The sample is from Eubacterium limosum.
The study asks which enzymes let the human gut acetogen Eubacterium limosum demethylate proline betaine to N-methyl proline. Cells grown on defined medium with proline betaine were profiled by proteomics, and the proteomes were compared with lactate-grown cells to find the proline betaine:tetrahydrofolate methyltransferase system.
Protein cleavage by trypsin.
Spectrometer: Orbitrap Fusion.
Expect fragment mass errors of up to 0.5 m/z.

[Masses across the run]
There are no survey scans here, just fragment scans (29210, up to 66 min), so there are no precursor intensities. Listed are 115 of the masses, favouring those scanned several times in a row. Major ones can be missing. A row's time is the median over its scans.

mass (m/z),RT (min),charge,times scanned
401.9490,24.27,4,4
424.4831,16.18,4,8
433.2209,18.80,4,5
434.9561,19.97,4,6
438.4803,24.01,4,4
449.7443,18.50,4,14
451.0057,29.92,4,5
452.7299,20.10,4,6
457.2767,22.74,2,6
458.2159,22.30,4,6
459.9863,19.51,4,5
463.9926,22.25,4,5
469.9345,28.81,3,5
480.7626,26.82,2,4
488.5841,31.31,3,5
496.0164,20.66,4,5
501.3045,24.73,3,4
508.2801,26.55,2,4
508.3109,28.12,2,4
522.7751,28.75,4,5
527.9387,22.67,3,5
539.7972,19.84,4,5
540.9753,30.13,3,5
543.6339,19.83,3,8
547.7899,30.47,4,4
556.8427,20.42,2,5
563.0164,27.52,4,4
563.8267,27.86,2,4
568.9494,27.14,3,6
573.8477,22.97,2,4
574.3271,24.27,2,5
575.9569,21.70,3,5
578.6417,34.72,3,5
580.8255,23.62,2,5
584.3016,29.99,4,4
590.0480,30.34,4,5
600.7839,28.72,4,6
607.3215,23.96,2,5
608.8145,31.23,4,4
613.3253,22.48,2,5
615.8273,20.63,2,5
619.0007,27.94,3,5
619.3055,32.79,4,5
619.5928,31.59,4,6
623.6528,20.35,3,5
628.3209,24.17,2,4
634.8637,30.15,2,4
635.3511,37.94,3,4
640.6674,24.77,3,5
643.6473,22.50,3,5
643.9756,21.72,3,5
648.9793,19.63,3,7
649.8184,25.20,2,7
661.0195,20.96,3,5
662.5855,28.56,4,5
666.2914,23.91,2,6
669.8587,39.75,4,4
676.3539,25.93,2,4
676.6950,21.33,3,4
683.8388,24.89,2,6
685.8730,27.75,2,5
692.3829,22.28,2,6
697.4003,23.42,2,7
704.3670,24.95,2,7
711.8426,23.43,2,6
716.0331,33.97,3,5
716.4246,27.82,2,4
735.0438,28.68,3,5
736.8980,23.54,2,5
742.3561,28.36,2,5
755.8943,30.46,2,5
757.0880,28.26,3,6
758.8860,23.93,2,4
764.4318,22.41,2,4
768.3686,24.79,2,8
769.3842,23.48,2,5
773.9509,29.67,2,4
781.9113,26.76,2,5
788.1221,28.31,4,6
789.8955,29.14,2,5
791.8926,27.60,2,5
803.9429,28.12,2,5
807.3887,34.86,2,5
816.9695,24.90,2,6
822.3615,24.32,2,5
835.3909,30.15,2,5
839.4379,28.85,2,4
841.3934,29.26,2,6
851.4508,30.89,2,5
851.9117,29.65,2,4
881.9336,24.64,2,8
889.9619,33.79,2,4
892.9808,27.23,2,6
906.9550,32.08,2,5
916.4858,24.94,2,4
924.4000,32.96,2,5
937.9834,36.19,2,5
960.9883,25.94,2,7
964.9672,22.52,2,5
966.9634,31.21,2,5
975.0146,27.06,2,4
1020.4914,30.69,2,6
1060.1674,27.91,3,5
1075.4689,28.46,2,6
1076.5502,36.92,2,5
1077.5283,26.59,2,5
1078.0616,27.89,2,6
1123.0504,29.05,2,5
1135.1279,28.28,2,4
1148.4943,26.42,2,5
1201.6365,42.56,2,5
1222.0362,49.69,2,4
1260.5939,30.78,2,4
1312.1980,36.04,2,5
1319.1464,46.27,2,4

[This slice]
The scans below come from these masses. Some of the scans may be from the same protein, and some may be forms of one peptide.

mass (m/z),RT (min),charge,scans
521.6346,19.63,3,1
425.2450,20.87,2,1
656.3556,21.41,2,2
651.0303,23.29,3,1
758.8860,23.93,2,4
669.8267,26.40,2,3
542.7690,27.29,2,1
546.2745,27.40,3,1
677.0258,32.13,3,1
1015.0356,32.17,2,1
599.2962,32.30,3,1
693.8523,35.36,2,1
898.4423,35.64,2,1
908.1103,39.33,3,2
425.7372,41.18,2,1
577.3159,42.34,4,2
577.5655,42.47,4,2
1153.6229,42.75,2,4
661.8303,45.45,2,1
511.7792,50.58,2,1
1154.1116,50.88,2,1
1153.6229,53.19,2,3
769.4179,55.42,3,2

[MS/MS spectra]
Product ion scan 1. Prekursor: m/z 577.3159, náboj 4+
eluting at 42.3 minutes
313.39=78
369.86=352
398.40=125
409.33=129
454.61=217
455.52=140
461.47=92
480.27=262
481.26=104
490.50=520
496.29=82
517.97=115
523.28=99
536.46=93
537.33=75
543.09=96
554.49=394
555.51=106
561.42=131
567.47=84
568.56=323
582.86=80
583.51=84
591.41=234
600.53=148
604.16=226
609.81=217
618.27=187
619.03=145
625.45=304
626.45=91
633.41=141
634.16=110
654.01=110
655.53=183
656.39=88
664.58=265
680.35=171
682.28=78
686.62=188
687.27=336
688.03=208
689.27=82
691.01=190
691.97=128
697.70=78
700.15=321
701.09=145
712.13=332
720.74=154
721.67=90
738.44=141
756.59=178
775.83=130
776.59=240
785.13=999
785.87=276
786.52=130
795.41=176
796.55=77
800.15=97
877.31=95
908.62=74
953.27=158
Fragment ions: 313.39 b_7++; 409.33 y_3; 480.27 y_4; 481.26 y_4 13C; 490.50 b_11++; 554.49 b_12++; 582.86 b_13++; 600.53 y_11++; 618.27 b_14++; 625.45 b_7; 626.45 b_7 13C; 664.58 y_12++; 680.35 y_6; 700.15 y_13++; 738.44 b_8; 756.59 y_14++; 785.13 y_15++; 795.41 b_9; 796.55 b_9 13C; 908.62 b_10
Call: IGIAAQALGLAQGAFDETVAYVK (near certain)

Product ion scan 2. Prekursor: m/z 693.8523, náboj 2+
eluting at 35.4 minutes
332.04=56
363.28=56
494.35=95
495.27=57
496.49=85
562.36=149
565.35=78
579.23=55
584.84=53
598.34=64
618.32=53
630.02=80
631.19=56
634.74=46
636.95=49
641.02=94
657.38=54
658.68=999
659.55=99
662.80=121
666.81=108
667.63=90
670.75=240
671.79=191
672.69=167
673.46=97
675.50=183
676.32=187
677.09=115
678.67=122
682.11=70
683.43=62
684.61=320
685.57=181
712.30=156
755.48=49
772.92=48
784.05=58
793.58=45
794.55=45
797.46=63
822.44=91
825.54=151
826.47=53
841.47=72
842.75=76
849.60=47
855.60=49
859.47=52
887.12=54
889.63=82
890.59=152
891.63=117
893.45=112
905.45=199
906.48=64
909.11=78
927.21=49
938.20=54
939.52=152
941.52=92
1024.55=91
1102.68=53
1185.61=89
Fragment ions: 363.28 y_3; 494.35 y_4; 562.36 b_5; 565.35 y_5; 657.38 b_6-H2O; 658.68 y_11++; 675.50 b_6; 684.61 precursor-H2O++; 712.30 y_6; 822.44 b_7; 825.54 y_7; 826.47 y_7 13C; 893.45 b_8; 1024.55 b_9
Call: ADVYIIFAMTDK (near certain)

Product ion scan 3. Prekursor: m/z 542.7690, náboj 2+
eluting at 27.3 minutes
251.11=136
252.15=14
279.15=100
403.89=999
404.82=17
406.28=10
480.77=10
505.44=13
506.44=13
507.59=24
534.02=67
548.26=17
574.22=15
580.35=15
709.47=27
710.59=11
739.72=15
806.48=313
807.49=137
Fragment ions: 251.11 a_2; 279.15 b_2; 403.89 y_8++; 534.02 precursor-H2O++; 580.35 b_5; 709.47 y_7; 710.59 y_7 13C; 806.48 y_8; 807.49 y_8 13C
Call: DYPGFSIGTK (very likely)

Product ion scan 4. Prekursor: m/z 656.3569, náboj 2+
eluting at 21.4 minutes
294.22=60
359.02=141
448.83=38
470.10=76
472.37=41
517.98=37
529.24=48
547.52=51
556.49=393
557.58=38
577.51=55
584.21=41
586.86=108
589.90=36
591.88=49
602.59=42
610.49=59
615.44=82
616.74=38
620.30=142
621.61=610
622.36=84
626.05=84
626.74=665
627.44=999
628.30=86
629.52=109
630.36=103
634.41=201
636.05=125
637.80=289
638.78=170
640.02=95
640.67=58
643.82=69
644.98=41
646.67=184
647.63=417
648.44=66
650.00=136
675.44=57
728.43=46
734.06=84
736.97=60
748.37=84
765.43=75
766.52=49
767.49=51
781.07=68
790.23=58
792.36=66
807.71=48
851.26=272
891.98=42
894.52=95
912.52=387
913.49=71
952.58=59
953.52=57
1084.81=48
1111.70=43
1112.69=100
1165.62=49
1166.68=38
Fragment ions: 294.22 y_2; 529.24 b_5-H2O; 556.49 y_9++; 620.30 y_5-NH3; 647.63 precursor-H2O++; 675.44 b_6; 748.37 y_6-NH3; 765.43 y_6; 894.52 y_7-H2O; 912.52 y_7; 913.49 y_7 13C; 1111.70 y_9; 1165.62 b_10; 1166.68 b_10 13C
Call: SIAKFQNTQFK (near certain)

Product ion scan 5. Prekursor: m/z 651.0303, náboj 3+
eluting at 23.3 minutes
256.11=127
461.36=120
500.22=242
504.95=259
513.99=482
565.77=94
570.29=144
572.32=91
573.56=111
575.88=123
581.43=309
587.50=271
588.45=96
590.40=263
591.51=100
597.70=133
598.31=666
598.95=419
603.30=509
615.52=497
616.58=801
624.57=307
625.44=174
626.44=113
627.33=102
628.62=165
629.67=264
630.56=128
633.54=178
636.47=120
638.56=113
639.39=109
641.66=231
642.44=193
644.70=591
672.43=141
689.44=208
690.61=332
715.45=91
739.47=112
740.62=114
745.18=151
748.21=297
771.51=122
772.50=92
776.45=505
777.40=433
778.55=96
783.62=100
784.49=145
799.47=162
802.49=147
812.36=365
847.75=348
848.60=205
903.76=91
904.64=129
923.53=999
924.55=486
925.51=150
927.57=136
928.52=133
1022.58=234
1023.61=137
Fragment ions: 256.11 b_3; 461.36 y_5; 504.95 b_10-H2O++; 513.99 b_10++; 570.29 b_6; 575.88 y_11++; 587.50 b_11++; 590.40 y_6; 591.51 y_6 13C; 603.30 y_17+++; 644.70 precursor-H2O+++; 672.43 y_7-NH3; 689.44 y_7; 690.61 y_13++; 745.18 b_14++; 748.21 y_14++; 771.51 a_8 or b_15-H2O++; 776.45 y_8; 799.47 b_8; 812.36 y_15++; 847.75 y_16++; 923.53 y_9; 924.55 y_9 13C; 927.57 b_9; 1022.58 y_10; 1023.61 y_10 13C
Call: AAIAKDTQKVFSVEAATAK via the M+2 peak (near certain)

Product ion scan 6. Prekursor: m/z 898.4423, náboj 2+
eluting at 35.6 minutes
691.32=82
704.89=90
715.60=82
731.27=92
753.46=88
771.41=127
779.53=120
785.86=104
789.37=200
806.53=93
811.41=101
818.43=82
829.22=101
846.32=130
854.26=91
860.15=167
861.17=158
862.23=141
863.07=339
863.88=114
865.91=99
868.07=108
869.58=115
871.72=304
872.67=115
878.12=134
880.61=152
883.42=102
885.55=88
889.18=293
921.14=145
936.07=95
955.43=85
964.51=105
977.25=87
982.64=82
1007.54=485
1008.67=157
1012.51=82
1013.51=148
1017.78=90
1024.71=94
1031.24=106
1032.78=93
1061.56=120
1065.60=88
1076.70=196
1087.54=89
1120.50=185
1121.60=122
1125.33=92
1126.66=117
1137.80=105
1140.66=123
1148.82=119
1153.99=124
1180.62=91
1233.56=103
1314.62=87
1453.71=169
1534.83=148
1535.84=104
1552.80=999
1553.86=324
Fragment ions: 731.27 y_6; 771.41 b_8-H2O; 789.37 b_8; 1007.54 y_8; 1008.67 y_8 13C; 1065.60 b_10; 1120.50 y_9; 1121.60 y_9 13C; 1180.62 b_11; 1233.56 y_10; 1453.71 b_13; 1552.80 b_14; 1553.86 b_14 13C
Call: GSSTTELIFEDC(+57.02)IVPK (near certain)

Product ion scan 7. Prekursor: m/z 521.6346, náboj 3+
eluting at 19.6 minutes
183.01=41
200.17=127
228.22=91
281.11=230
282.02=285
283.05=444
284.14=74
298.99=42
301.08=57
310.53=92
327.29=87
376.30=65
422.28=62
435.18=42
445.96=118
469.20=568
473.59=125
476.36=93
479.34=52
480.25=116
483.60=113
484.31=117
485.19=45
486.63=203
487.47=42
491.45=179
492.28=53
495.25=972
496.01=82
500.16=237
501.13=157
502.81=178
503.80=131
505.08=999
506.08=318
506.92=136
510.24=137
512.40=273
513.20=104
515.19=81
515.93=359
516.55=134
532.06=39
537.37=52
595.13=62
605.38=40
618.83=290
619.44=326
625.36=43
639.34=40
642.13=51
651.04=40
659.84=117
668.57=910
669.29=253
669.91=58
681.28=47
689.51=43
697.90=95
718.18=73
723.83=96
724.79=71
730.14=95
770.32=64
Fragment ions: 228.22 b_2; 327.29 b_3; 376.30 y_3; 491.45 y_4; 492.28 y_4 13C; 515.93 precursor-H2O+++; 619.44 y_5; 668.57 y_12++; 689.51 b_6
Call: NLVYKAAIAKDTQK (near certain)

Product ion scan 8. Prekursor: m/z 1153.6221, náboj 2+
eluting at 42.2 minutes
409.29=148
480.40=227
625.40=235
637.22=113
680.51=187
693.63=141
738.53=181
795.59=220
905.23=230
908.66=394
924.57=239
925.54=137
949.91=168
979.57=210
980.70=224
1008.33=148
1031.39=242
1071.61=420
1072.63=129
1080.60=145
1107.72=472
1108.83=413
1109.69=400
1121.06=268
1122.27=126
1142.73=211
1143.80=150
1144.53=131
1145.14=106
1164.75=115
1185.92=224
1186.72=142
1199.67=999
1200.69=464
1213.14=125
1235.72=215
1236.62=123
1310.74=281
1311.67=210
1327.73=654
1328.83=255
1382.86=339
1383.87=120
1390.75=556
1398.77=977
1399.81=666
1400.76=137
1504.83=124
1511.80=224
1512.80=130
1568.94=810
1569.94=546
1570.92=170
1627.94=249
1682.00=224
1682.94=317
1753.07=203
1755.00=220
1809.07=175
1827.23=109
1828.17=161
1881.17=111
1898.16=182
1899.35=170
The same neutral mass as scan 1, at another charge and at about the same time. Recurring here: that scan's b_7, b_8, b_9, b_10, y_3, y_4 and y_6.
Fragment ions: 409.29 y_3; 480.40 y_4; 625.40 b_7; 680.51 y_6; 738.53 b_8; 795.59 b_9; 908.66 b_10; 924.57 y_8; 925.54 y_8 13C; 979.57 b_11; 1071.61 y_9; 1072.63 y_9 13C; 1107.72 b_12; 1108.83 b_12 13C; 1142.73 y_10; 1143.80 y_10 13C; 1144.53 precursor-H2O++; 1164.75 b_13; 1199.67 y_11; 1200.69 y_11 13C; 1235.72 b_14; 1236.62 b_14 13C; 1310.74 y_12-NH3; 1311.67 y_12-NH3 13C; 1327.73 y_12; 1328.83 y_12 13C; 1382.86 b_15; 1383.87 b_15 13C; 1398.77 y_13; 1399.81 y_13 13C; 1511.80 y_14; 1512.80 y_14 13C; 1568.94 y_15; 1569.94 y_15 13C; 1682.00 y_16; 1753.07 y_17; 1809.07 b_19-H2O; 1898.16 b_20; 1899.35 b_20 13C
Call: IGIAAQALGLAQGAFDETVAYVK (near certain)

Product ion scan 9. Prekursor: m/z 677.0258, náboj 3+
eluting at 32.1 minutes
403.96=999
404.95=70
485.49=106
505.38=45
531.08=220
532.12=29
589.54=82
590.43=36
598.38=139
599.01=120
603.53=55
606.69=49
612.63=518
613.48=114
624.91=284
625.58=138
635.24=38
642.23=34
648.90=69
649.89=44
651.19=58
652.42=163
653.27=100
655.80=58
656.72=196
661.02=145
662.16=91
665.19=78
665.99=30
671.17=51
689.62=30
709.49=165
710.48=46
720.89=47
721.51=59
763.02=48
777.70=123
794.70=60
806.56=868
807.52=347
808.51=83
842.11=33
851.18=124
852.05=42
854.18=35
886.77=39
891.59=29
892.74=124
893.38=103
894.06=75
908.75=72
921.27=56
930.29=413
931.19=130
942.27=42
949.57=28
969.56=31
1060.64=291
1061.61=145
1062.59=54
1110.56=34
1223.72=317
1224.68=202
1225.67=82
Against scan 3, the neutral mass is about 944.53 Da heavier. The peaks in common include scan 3's y_7, y_8 and y_8++. Moved by the same mass: scan 3's b_2 to 1223.72 (b_11 here).
Fragment ions: 403.96 y_8++; 485.49 y_9++; 505.38 y_5; 531.08 b_10++; 589.54 b_6; 590.43 b_6 13C; 612.63 b_11++; 652.42 y_6; 661.02 b_12++; 689.62 b_13++; 709.49 y_7; 710.48 y_7 13C; 720.89 y_13++; 763.02 b_14++; 777.70 y_14++; 806.56 y_8; 807.52 y_8 13C; 851.18 y_15++; 886.77 y_16++; 891.59 b_17++; 930.29 y_17++; 942.27 b_18++; 969.56 y_9; 1060.64 b_10; 1061.61 b_10 13C; 1223.72 b_11; 1224.68 b_11 13C
Call: GISAFIVEKDYPGFSIGTK (near certain)

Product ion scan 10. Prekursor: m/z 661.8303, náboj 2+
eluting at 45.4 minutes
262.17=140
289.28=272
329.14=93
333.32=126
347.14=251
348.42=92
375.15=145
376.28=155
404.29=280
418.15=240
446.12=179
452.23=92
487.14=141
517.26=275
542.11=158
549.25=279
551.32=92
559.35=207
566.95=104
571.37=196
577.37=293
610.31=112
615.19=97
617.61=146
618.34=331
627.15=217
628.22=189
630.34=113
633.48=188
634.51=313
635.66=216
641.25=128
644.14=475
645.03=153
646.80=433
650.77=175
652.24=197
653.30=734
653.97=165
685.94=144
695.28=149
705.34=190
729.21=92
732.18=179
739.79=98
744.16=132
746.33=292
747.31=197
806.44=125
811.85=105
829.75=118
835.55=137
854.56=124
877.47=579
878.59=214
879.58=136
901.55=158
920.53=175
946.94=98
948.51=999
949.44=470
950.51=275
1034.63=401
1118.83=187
Fragment ions: 262.17 b_3; 289.28 y_3; 375.15 b_4; 404.29 y_4; 446.12 b_5; 517.26 y_5; 559.35 b_6-H2O; 577.37 b_6; 618.34 y_6; 633.48 y_12++; 653.30 precursor-H2O++; 705.34 b_7; 746.33 y_7; 806.44 b_8; 877.47 y_8; 878.59 y_8 13C; 901.55 b_9-H2O; 948.51 y_9; 949.44 y_9 13C; 1034.63 b_10
Call: GFGIAMQTLDGGR (near certain)

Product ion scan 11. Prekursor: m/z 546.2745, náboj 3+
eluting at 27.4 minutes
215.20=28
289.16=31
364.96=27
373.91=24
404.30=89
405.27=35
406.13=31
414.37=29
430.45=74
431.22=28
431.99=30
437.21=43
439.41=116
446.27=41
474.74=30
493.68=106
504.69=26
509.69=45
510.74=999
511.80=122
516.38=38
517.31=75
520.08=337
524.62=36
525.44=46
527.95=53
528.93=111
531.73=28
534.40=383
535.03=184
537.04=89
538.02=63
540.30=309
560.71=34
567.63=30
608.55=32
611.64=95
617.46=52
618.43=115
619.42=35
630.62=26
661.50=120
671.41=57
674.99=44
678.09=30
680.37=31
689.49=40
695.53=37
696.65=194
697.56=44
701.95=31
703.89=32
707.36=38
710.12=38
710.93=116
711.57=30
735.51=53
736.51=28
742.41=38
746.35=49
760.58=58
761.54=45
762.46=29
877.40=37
Against scan 10, this peptide measures about 314.16 Da heavier. Recurring here: scan 10's y_3, y_4, y_5, y_6 and y_8. Shifted by that mass: scan 10's b_4 to 689.49 (b_7 here), b_5 to 760.58 (b_8 here).
Fragment ions: 289.16 y_3; 404.30 y_4; 439.41 y_8++; 510.74 b_10++; 517.31 y_5; 540.30 precursor-H2O+++; 618.43 y_6; 619.42 y_6 13C; 661.50 a_7; 689.49 b_7; 760.58 b_8; 877.40 y_8
Call: EGKGFGIAMQTLDGGR (near certain)

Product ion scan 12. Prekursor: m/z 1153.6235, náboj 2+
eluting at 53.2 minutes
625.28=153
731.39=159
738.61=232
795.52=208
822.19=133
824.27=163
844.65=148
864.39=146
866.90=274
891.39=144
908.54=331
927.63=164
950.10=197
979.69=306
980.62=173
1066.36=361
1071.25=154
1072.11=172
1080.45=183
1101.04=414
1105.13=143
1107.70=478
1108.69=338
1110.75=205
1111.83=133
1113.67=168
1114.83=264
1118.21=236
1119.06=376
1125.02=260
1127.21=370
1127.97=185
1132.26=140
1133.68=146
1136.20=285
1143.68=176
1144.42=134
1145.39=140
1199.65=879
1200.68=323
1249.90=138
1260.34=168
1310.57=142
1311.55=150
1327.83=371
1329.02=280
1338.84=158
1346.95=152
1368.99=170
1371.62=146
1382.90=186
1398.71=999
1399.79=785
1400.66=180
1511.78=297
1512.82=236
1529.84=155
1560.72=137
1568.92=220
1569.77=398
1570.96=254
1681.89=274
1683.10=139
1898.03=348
The same neutral mass as scan 1, at another charge, but 11 min later. Recurring here: that scan's b_7, b_8, b_9 and b_10.
Fragment ions: 625.28 b_7; 738.61 b_8; 795.52 b_9; 908.54 b_10; 979.69 b_11; 980.62 b_11 13C; 1107.70 b_12; 1108.69 b_12 13C; 1199.65 y_11; 1200.68 y_11 13C; 1327.83 y_12; 1329.02 y_12 13C; 1382.90 b_15; 1398.71 y_13; 1399.79 y_13 13C; 1511.78 y_14; 1512.82 y_14 13C; 1568.92 y_15; 1681.89 y_16; 1898.03 b_20
Call: IGIAAQALGLAQGAFDETVAYVK (very likely)

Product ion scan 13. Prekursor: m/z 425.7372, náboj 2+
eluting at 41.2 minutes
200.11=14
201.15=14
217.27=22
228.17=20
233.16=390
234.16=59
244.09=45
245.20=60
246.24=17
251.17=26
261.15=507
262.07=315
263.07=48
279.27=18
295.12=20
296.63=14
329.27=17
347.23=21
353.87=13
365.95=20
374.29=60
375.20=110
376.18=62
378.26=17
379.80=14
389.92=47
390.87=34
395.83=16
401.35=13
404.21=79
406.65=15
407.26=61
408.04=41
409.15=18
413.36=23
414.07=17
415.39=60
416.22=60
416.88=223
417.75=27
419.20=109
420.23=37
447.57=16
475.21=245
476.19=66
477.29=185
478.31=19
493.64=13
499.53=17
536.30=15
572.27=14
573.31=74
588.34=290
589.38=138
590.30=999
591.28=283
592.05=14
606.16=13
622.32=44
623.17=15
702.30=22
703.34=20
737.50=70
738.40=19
Fragment ions: -
Call: unknown

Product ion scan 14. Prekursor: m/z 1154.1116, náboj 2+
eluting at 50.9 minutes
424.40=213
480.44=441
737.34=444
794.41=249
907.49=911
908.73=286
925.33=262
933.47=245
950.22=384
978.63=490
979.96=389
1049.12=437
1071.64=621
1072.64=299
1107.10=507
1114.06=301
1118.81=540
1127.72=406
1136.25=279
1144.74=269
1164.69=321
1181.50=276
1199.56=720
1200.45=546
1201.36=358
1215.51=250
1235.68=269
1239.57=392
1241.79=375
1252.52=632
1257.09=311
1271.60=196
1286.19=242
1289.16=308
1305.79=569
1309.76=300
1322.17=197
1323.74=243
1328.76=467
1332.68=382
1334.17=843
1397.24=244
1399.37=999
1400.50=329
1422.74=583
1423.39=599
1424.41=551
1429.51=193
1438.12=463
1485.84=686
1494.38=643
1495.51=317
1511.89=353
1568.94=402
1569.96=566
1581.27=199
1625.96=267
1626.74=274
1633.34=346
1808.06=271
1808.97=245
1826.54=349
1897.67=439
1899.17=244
Fragment ions: -
Call: unknown

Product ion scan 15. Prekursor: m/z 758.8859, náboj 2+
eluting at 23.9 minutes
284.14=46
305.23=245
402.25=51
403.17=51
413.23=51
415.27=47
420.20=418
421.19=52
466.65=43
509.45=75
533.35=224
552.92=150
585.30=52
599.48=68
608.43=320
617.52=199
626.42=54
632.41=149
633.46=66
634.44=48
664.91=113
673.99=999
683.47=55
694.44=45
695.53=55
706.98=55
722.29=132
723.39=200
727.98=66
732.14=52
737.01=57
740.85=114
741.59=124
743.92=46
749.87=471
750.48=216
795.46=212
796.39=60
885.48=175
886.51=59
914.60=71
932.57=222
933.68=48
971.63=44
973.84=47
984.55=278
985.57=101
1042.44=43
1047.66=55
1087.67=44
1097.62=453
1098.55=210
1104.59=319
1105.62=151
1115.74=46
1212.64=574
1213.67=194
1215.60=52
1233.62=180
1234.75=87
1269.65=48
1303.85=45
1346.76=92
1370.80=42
Fragment ions: 284.14 b_3; 305.23 y_3; 402.25 y_4-H2O; 403.17 y_4-NH3; 413.23 b_4; 420.20 y_4; 421.19 y_4 13C; 533.35 y_5; 552.92 y_10++; 585.30 b_6; 608.43 y_11-H2O++; 617.52 y_11++; 632.41 y_6; 633.46 y_6 13C; 664.91 y_12-H2O++; 673.99 y_12++; 694.44 a_7; 722.29 b_7; 723.39 y_13++; 749.87 precursor-H2O++; 795.46 y_7; 796.39 y_7 13C; 885.48 b_8; 886.51 b_8 13C; 914.60 y_8-H2O; 932.57 y_8; 933.68 y_8 13C; 984.55 b_9; 985.57 b_9 13C; 1047.66 y_9; 1097.62 b_10; 1098.55 b_10 13C; 1104.59 y_10; 1105.62 y_10 13C; 1212.64 b_11; 1213.67 b_11 13C; 1215.60 y_11-H2O; 1233.62 y_11; 1234.75 y_11 13C; 1269.65 b_12; 1346.76 y_12; 1370.80 b_13
Call: AVLEGDHYVLN(+0.98)GTK (near certain)

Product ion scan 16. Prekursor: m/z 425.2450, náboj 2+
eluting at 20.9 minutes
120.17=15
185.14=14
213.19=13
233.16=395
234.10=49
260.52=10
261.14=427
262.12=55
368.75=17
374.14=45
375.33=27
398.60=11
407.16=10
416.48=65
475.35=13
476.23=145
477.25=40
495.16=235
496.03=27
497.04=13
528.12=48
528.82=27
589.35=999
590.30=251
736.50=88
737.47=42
Fragment ions: 233.16 a_2; 261.14 y_3 or b_2; 374.14 b_3; 416.48 precursor-H2O++; 475.35 b_4; 476.23 y_5; 477.25 y_5 13C; 589.35 y_6; 590.30 y_6 13C; 736.50 y_7; 737.47 y_7 13C
Call: IFITNGGK (near certain)

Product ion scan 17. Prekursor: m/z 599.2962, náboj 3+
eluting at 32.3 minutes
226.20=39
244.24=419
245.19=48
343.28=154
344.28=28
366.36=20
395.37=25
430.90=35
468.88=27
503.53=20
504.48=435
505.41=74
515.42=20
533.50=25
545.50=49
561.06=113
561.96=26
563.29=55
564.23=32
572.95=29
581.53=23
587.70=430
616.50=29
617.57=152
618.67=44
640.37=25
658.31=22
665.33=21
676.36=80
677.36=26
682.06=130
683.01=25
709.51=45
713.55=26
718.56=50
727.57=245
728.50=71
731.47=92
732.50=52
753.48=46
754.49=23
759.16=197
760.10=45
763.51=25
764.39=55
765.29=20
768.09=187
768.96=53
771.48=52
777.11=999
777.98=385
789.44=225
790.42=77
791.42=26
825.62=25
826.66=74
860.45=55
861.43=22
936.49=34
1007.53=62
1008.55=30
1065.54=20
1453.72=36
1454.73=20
Same neutral mass as scan 6, at another charge, but 3 min earlier. The peaks in common include scan 6's b_8, b_10, b_13, y_6 and y_8.
Fragment ions: 226.20 y_2-H2O; 244.24 y_2; 343.28 y_3; 366.36 y_6++; 395.37 b_8++; 430.90 y_7++; 468.88 b_9++; 504.48 y_8++; 533.50 b_10++; 561.06 y_9++; 563.29 b_6; 616.50 y_5; 617.57 y_10++; 658.31 b_7-H2O; 676.36 b_7; 677.36 b_7 13C; 682.06 y_11++; 727.57 b_13++; 731.47 y_6; 768.09 b_14-H2O++; 771.48 b_8-H2O; 777.11 b_14++; 789.44 b_8; 790.42 b_8 13C; 825.62 b_15++; 826.66 y_14++; 860.45 y_7; 861.43 y_7 13C; 936.49 b_9; 1007.53 y_8; 1008.55 y_8 13C; 1065.54 b_10; 1453.72 b_13; 1454.73 b_13 13C
Call: GSSTTELIFEDC(+57.02)IVPK (near certain)

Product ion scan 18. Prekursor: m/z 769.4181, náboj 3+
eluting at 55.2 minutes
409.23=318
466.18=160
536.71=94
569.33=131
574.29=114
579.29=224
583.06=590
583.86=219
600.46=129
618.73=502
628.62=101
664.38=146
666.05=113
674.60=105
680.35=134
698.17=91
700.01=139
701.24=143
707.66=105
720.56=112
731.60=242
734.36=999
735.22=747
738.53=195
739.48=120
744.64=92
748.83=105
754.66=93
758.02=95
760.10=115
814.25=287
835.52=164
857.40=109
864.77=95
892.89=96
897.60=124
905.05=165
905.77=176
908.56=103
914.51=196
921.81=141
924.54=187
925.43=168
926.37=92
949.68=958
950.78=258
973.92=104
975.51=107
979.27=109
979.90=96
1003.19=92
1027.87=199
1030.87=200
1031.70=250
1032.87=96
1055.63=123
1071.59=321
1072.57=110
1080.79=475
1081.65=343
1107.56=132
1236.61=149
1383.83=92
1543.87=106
The same neutral mass as scan 12, at another charge, but 2 min later. The peaks in common include that scan's b_8, b_10 and b_12.
Fragment ions: 409.23 y_3; 579.29 y_5; 583.06 b_13++; 600.46 y_11++; 618.73 b_14++; 664.38 y_12++; 680.35 y_6; 700.01 y_13++; 720.56 b_8-H2O; 738.53 b_8; 739.48 b_8 13C; 814.25 b_17++; 864.77 b_18++; 905.05 b_19-H2O++; 908.56 b_10; 924.54 y_8; 949.68 b_20++; 1003.19 y_20-H2O++; 1071.59 y_9; 1072.57 y_9 13C; 1080.79 b_22++; 1107.56 b_12
Call: IGIAAQALGLAQGAFDETVAYVK (very likely)

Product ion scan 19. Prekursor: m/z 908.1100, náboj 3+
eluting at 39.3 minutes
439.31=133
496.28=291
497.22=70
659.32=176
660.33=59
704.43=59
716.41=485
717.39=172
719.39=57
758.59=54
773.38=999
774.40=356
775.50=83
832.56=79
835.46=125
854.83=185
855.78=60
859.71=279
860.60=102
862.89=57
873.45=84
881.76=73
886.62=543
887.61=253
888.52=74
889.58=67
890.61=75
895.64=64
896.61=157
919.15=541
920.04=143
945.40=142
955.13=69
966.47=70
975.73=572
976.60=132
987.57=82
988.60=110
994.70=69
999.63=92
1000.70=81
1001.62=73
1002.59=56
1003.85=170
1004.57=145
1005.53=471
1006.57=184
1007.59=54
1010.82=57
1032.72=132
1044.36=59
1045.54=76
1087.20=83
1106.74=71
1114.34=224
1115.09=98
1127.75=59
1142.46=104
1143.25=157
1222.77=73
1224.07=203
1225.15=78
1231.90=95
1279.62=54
Fragment ions: 439.31 y_3; 496.28 y_4; 497.22 y_4 13C; 659.32 y_5; 660.33 y_5 13C; 704.43 b_7; 716.41 y_6; 717.39 y_6 13C; 758.59 y_13++; 773.38 y_7; 774.40 y_7 13C; 835.46 b_8; 859.71 y_15++; 886.62 y_8; 887.61 y_8 13C; 919.15 b_17++; 966.47 b_18-H2O++; 975.73 b_18++; 987.57 b_10-H2O; 999.63 y_9; 1005.53 b_10; 1006.57 b_10 13C; 1032.72 b_20++; 1045.54 y_19++; 1087.20 y_20-H2O++; 1114.34 b_21++; 1127.75 y_10; 1142.46 b_22++; 1224.07 b_23++; 1231.90 y_23++
Call: LFAAETAMAVTTEC(+57.02)VQLLGGYGYTR (near certain)

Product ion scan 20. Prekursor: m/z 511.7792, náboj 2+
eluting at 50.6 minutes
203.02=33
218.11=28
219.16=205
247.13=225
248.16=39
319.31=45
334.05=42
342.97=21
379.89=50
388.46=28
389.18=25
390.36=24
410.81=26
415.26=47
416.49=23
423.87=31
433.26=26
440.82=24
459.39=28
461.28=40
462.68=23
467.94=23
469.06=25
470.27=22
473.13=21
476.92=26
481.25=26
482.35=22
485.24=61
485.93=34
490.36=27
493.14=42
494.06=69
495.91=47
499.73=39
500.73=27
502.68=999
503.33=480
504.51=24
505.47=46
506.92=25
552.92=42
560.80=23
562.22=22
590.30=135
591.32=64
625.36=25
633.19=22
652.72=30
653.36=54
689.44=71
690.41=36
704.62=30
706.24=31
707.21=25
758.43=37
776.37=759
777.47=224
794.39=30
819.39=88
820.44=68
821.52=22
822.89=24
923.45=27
Fragment ions: 218.11 y_2; 219.16 a_2; 247.13 b_2; 319.31 y_3; 415.26 b_4-H2O; 433.26 b_4; 461.28 y_5; 502.68 precursor-H2O++; 562.22 b_5; 590.30 y_6; 591.32 y_6 13C; 689.44 y_7; 690.41 y_7 13C; 758.43 y_8-H2O; 776.37 y_8; 777.47 y_8 13C; 923.45 y_9
Call: VFSVEAATAK (near certain)

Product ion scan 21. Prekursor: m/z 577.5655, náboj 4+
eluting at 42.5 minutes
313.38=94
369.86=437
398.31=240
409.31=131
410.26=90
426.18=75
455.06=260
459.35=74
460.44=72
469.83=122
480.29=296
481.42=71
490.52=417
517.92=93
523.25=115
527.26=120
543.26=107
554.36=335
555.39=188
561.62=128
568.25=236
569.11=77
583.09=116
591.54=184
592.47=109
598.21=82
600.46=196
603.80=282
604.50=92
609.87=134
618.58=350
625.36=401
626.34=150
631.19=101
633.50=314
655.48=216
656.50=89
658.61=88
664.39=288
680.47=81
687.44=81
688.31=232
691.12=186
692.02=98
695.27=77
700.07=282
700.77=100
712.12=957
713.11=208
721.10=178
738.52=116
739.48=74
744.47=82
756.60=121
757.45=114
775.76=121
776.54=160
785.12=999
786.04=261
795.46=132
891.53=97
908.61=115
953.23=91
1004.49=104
Fragment ions: 369.86 b_8++; 409.31 y_3; 426.18 b_5; 480.29 y_4; 490.52 b_11++; 554.36 b_6 or b_12++; 583.09 b_13++; 600.46 y_11++; 618.58 b_14++; 625.36 b_7; 626.34 b_7 13C; 664.39 y_12++; 680.47 y_6; 700.07 y_13++; 738.52 b_8; 756.60 y_14++; 785.12 y_15++; 795.46 b_9; 891.53 b_10-NH3; 908.61 b_10
Call: IGIAAQALGLAQGAFDETVAYVK via the M+1 peak (near certain)

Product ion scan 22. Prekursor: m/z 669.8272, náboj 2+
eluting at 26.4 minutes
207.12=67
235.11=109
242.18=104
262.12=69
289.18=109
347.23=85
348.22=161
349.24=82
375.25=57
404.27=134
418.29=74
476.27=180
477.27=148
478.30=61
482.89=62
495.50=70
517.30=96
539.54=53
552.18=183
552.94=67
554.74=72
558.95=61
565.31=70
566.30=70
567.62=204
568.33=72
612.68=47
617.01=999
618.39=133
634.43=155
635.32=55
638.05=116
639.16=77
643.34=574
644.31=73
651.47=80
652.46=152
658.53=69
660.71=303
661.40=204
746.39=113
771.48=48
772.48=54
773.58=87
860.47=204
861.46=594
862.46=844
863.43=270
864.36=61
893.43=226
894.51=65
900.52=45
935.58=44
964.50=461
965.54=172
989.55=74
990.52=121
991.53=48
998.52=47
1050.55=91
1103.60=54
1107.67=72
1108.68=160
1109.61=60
Against scan 10, the neutral mass is about 15.99 Da heavier. Shared peaks include scan 10's b_3, b_4, y_3, y_4, y_5, y_6 and y_7. Moved by the same mass: scan 10's b_10 to 1050.55, y_8 to 893.43, y_9 to 964.50.
Fragment ions: 262.12 b_3; 289.18 y_3; 347.23 a_4; 375.25 b_4; 404.27 y_4; 418.29 a_5; 482.89 y_9++; 517.30 y_5; 539.54 y_10++; 565.31 a_6; 618.39 y_6; 660.71 precursor-H2O++; 746.39 y_7; 893.43 y_8; 894.51 y_8 13C; 935.58 b_9; 964.50 y_9; 965.54 y_9 13C; 1050.55 b_10; 1107.67 b_11
Call: GFGIAM(+15.99)QTLDGGR (near certain)

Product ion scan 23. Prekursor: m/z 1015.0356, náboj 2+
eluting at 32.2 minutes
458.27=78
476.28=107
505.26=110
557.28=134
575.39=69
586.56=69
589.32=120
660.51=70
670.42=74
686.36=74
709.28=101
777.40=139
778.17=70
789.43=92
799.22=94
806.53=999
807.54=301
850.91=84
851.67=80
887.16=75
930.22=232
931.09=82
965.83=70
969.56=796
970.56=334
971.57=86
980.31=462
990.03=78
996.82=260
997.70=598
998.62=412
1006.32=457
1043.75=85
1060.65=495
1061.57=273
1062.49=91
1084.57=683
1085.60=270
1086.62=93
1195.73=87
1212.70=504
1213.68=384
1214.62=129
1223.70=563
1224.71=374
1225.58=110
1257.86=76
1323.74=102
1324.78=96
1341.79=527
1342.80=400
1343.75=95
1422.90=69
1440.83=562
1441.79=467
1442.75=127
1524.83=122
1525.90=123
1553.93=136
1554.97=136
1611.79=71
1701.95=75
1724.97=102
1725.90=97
Same neutral mass as scan 9, at another charge and at about the same time. The peaks in common include scan 9's b_6, b_10, b_11, y_5, y_8, y_9, y_14++ and y_17++.
Fragment ions: 458.27 b_5-H2O; 476.28 b_5; 505.26 y_5; 589.32 b_6; 660.51 a_7; 670.42 b_7-H2O; 777.40 y_14++; 789.43 a_8 or y_8-NH3; 806.53 y_8; 807.54 y_8 13C; 930.22 y_17++; 969.56 y_9; 970.56 y_9 13C; 1006.32 precursor-H2O++; 1060.65 b_10; 1061.57 b_10 13C; 1084.57 y_10; 1085.60 y_10 13C; 1195.73 a_11 or y_11-NH3; 1212.70 y_11; 1213.68 y_11 13C; 1223.70 b_11; 1224.71 b_11 13C; 1323.74 y_12-H2O; 1324.78 y_12-H2O 13C; 1341.79 y_12; 1342.80 y_12 13C; 1422.90 y_13-H2O; 1440.83 y_13; 1441.79 y_13 13C; 1524.83 b_14; 1525.90 b_14 13C; 1553.93 y_14; 1554.97 y_14 13C; 1611.79 b_15; 1724.97 b_16; 1725.90 b_16 13C
Call: GISAFIVEKDYPGFSIGTK (near certain)

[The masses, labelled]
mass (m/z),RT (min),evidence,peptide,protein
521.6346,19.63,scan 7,NLVYKAAIAKDTQK,Acyl-CoA dehydrogenase (A0AAC9W1U1)
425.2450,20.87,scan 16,IFITNGGK,Acyl-CoA dehydrogenase (A0AAC9W1U1)
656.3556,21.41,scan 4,SIAKFQNTQFK,Acyl-CoA dehydrogenase (A0AAC9W1U1)
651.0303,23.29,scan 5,AAIAKDTQKVFSVEAATAK via the M+2 peak,Acyl-CoA dehydrogenase (A0AAC9W1U1)
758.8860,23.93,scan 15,AVLEGDHYVLN(+0.98)GTK,Acyl-CoA dehydrogenase (A0AAC9W1U1)
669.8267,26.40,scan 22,GFGIAM(+15.99)QTLDGGR,Acyl-CoA dehydrogenase (A0AAC9W1U1)
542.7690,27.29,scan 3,DYPGFSIGTK,Acyl-CoA dehydrogenase (A0AAC9W1U1)
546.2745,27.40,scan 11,EGKGFGIAMQTLDGGR,Acyl-CoA dehydrogenase (A0AAC9W1U1)
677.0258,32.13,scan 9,GISAFIVEKDYPGFSIGTK,Acyl-CoA dehydrogenase (A0AAC9W1U1)
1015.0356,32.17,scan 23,GISAFIVEKDYPGFSIGTK,Acyl-CoA dehydrogenase (A0AAC9W1U1)
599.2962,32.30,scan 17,GSSTTELIFEDC(+57.02)IVPK,Acyl-CoA dehydrogenase (A0AAC9W1U1)
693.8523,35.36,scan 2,ADVYIIFAMTDK,Acyl-CoA dehydrogenase (A0AAC9W1U1)
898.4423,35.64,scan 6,GSSTTELIFEDC(+57.02)IVPK,Acyl-CoA dehydrogenase (A0AAC9W1U1)
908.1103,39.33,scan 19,LFAAETAMAVTTEC(+57.02)VQLLGGYGYTR,Acyl-CoA dehydrogenase (A0AAC9W1U1)
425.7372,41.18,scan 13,unlabelled,-
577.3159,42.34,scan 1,IGIAAQALGLAQGAFDETVAYVK,Acyl-CoA dehydrogenase (A0AAC9W1U1)
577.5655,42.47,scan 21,IGIAAQALGLAQGAFDETVAYVK via the M+1 peak,Acyl-CoA dehydrogenase (A0AAC9W1U1)
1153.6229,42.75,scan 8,IGIAAQALGLAQGAFDETVAYVK,Acyl-CoA dehydrogenase (A0AAC9W1U1)
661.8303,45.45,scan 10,GFGIAMQTLDGGR,Acyl-CoA dehydrogenase (A0AAC9W1U1)
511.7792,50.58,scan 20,VFSVEAATAK,Acyl-CoA dehydrogenase (A0AAC9W1U1)
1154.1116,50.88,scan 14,unlabelled,-
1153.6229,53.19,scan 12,IGIAAQALGLAQGAFDETVAYVK,Acyl-CoA dehydrogenase (A0AAC9W1U1)
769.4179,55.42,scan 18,IGIAAQALGLAQGAFDETVAYVK,Acyl-CoA dehydrogenase (A0AAC9W1U1)

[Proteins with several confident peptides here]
- Scans 1, 2, 3, 4, 5, 6, 7, 8, 9, 10, 11, 12, 15, 16, 17, 18, 19, 20, 21, 22 and 23: 14 peptides of Acyl-CoA dehydrogenase (B2M23_01180, A0AAC9W1U1). These scans cover residues 141-174, 180-198, 206-221, 228-266, 274-284 and 297-345 of its 379 residues.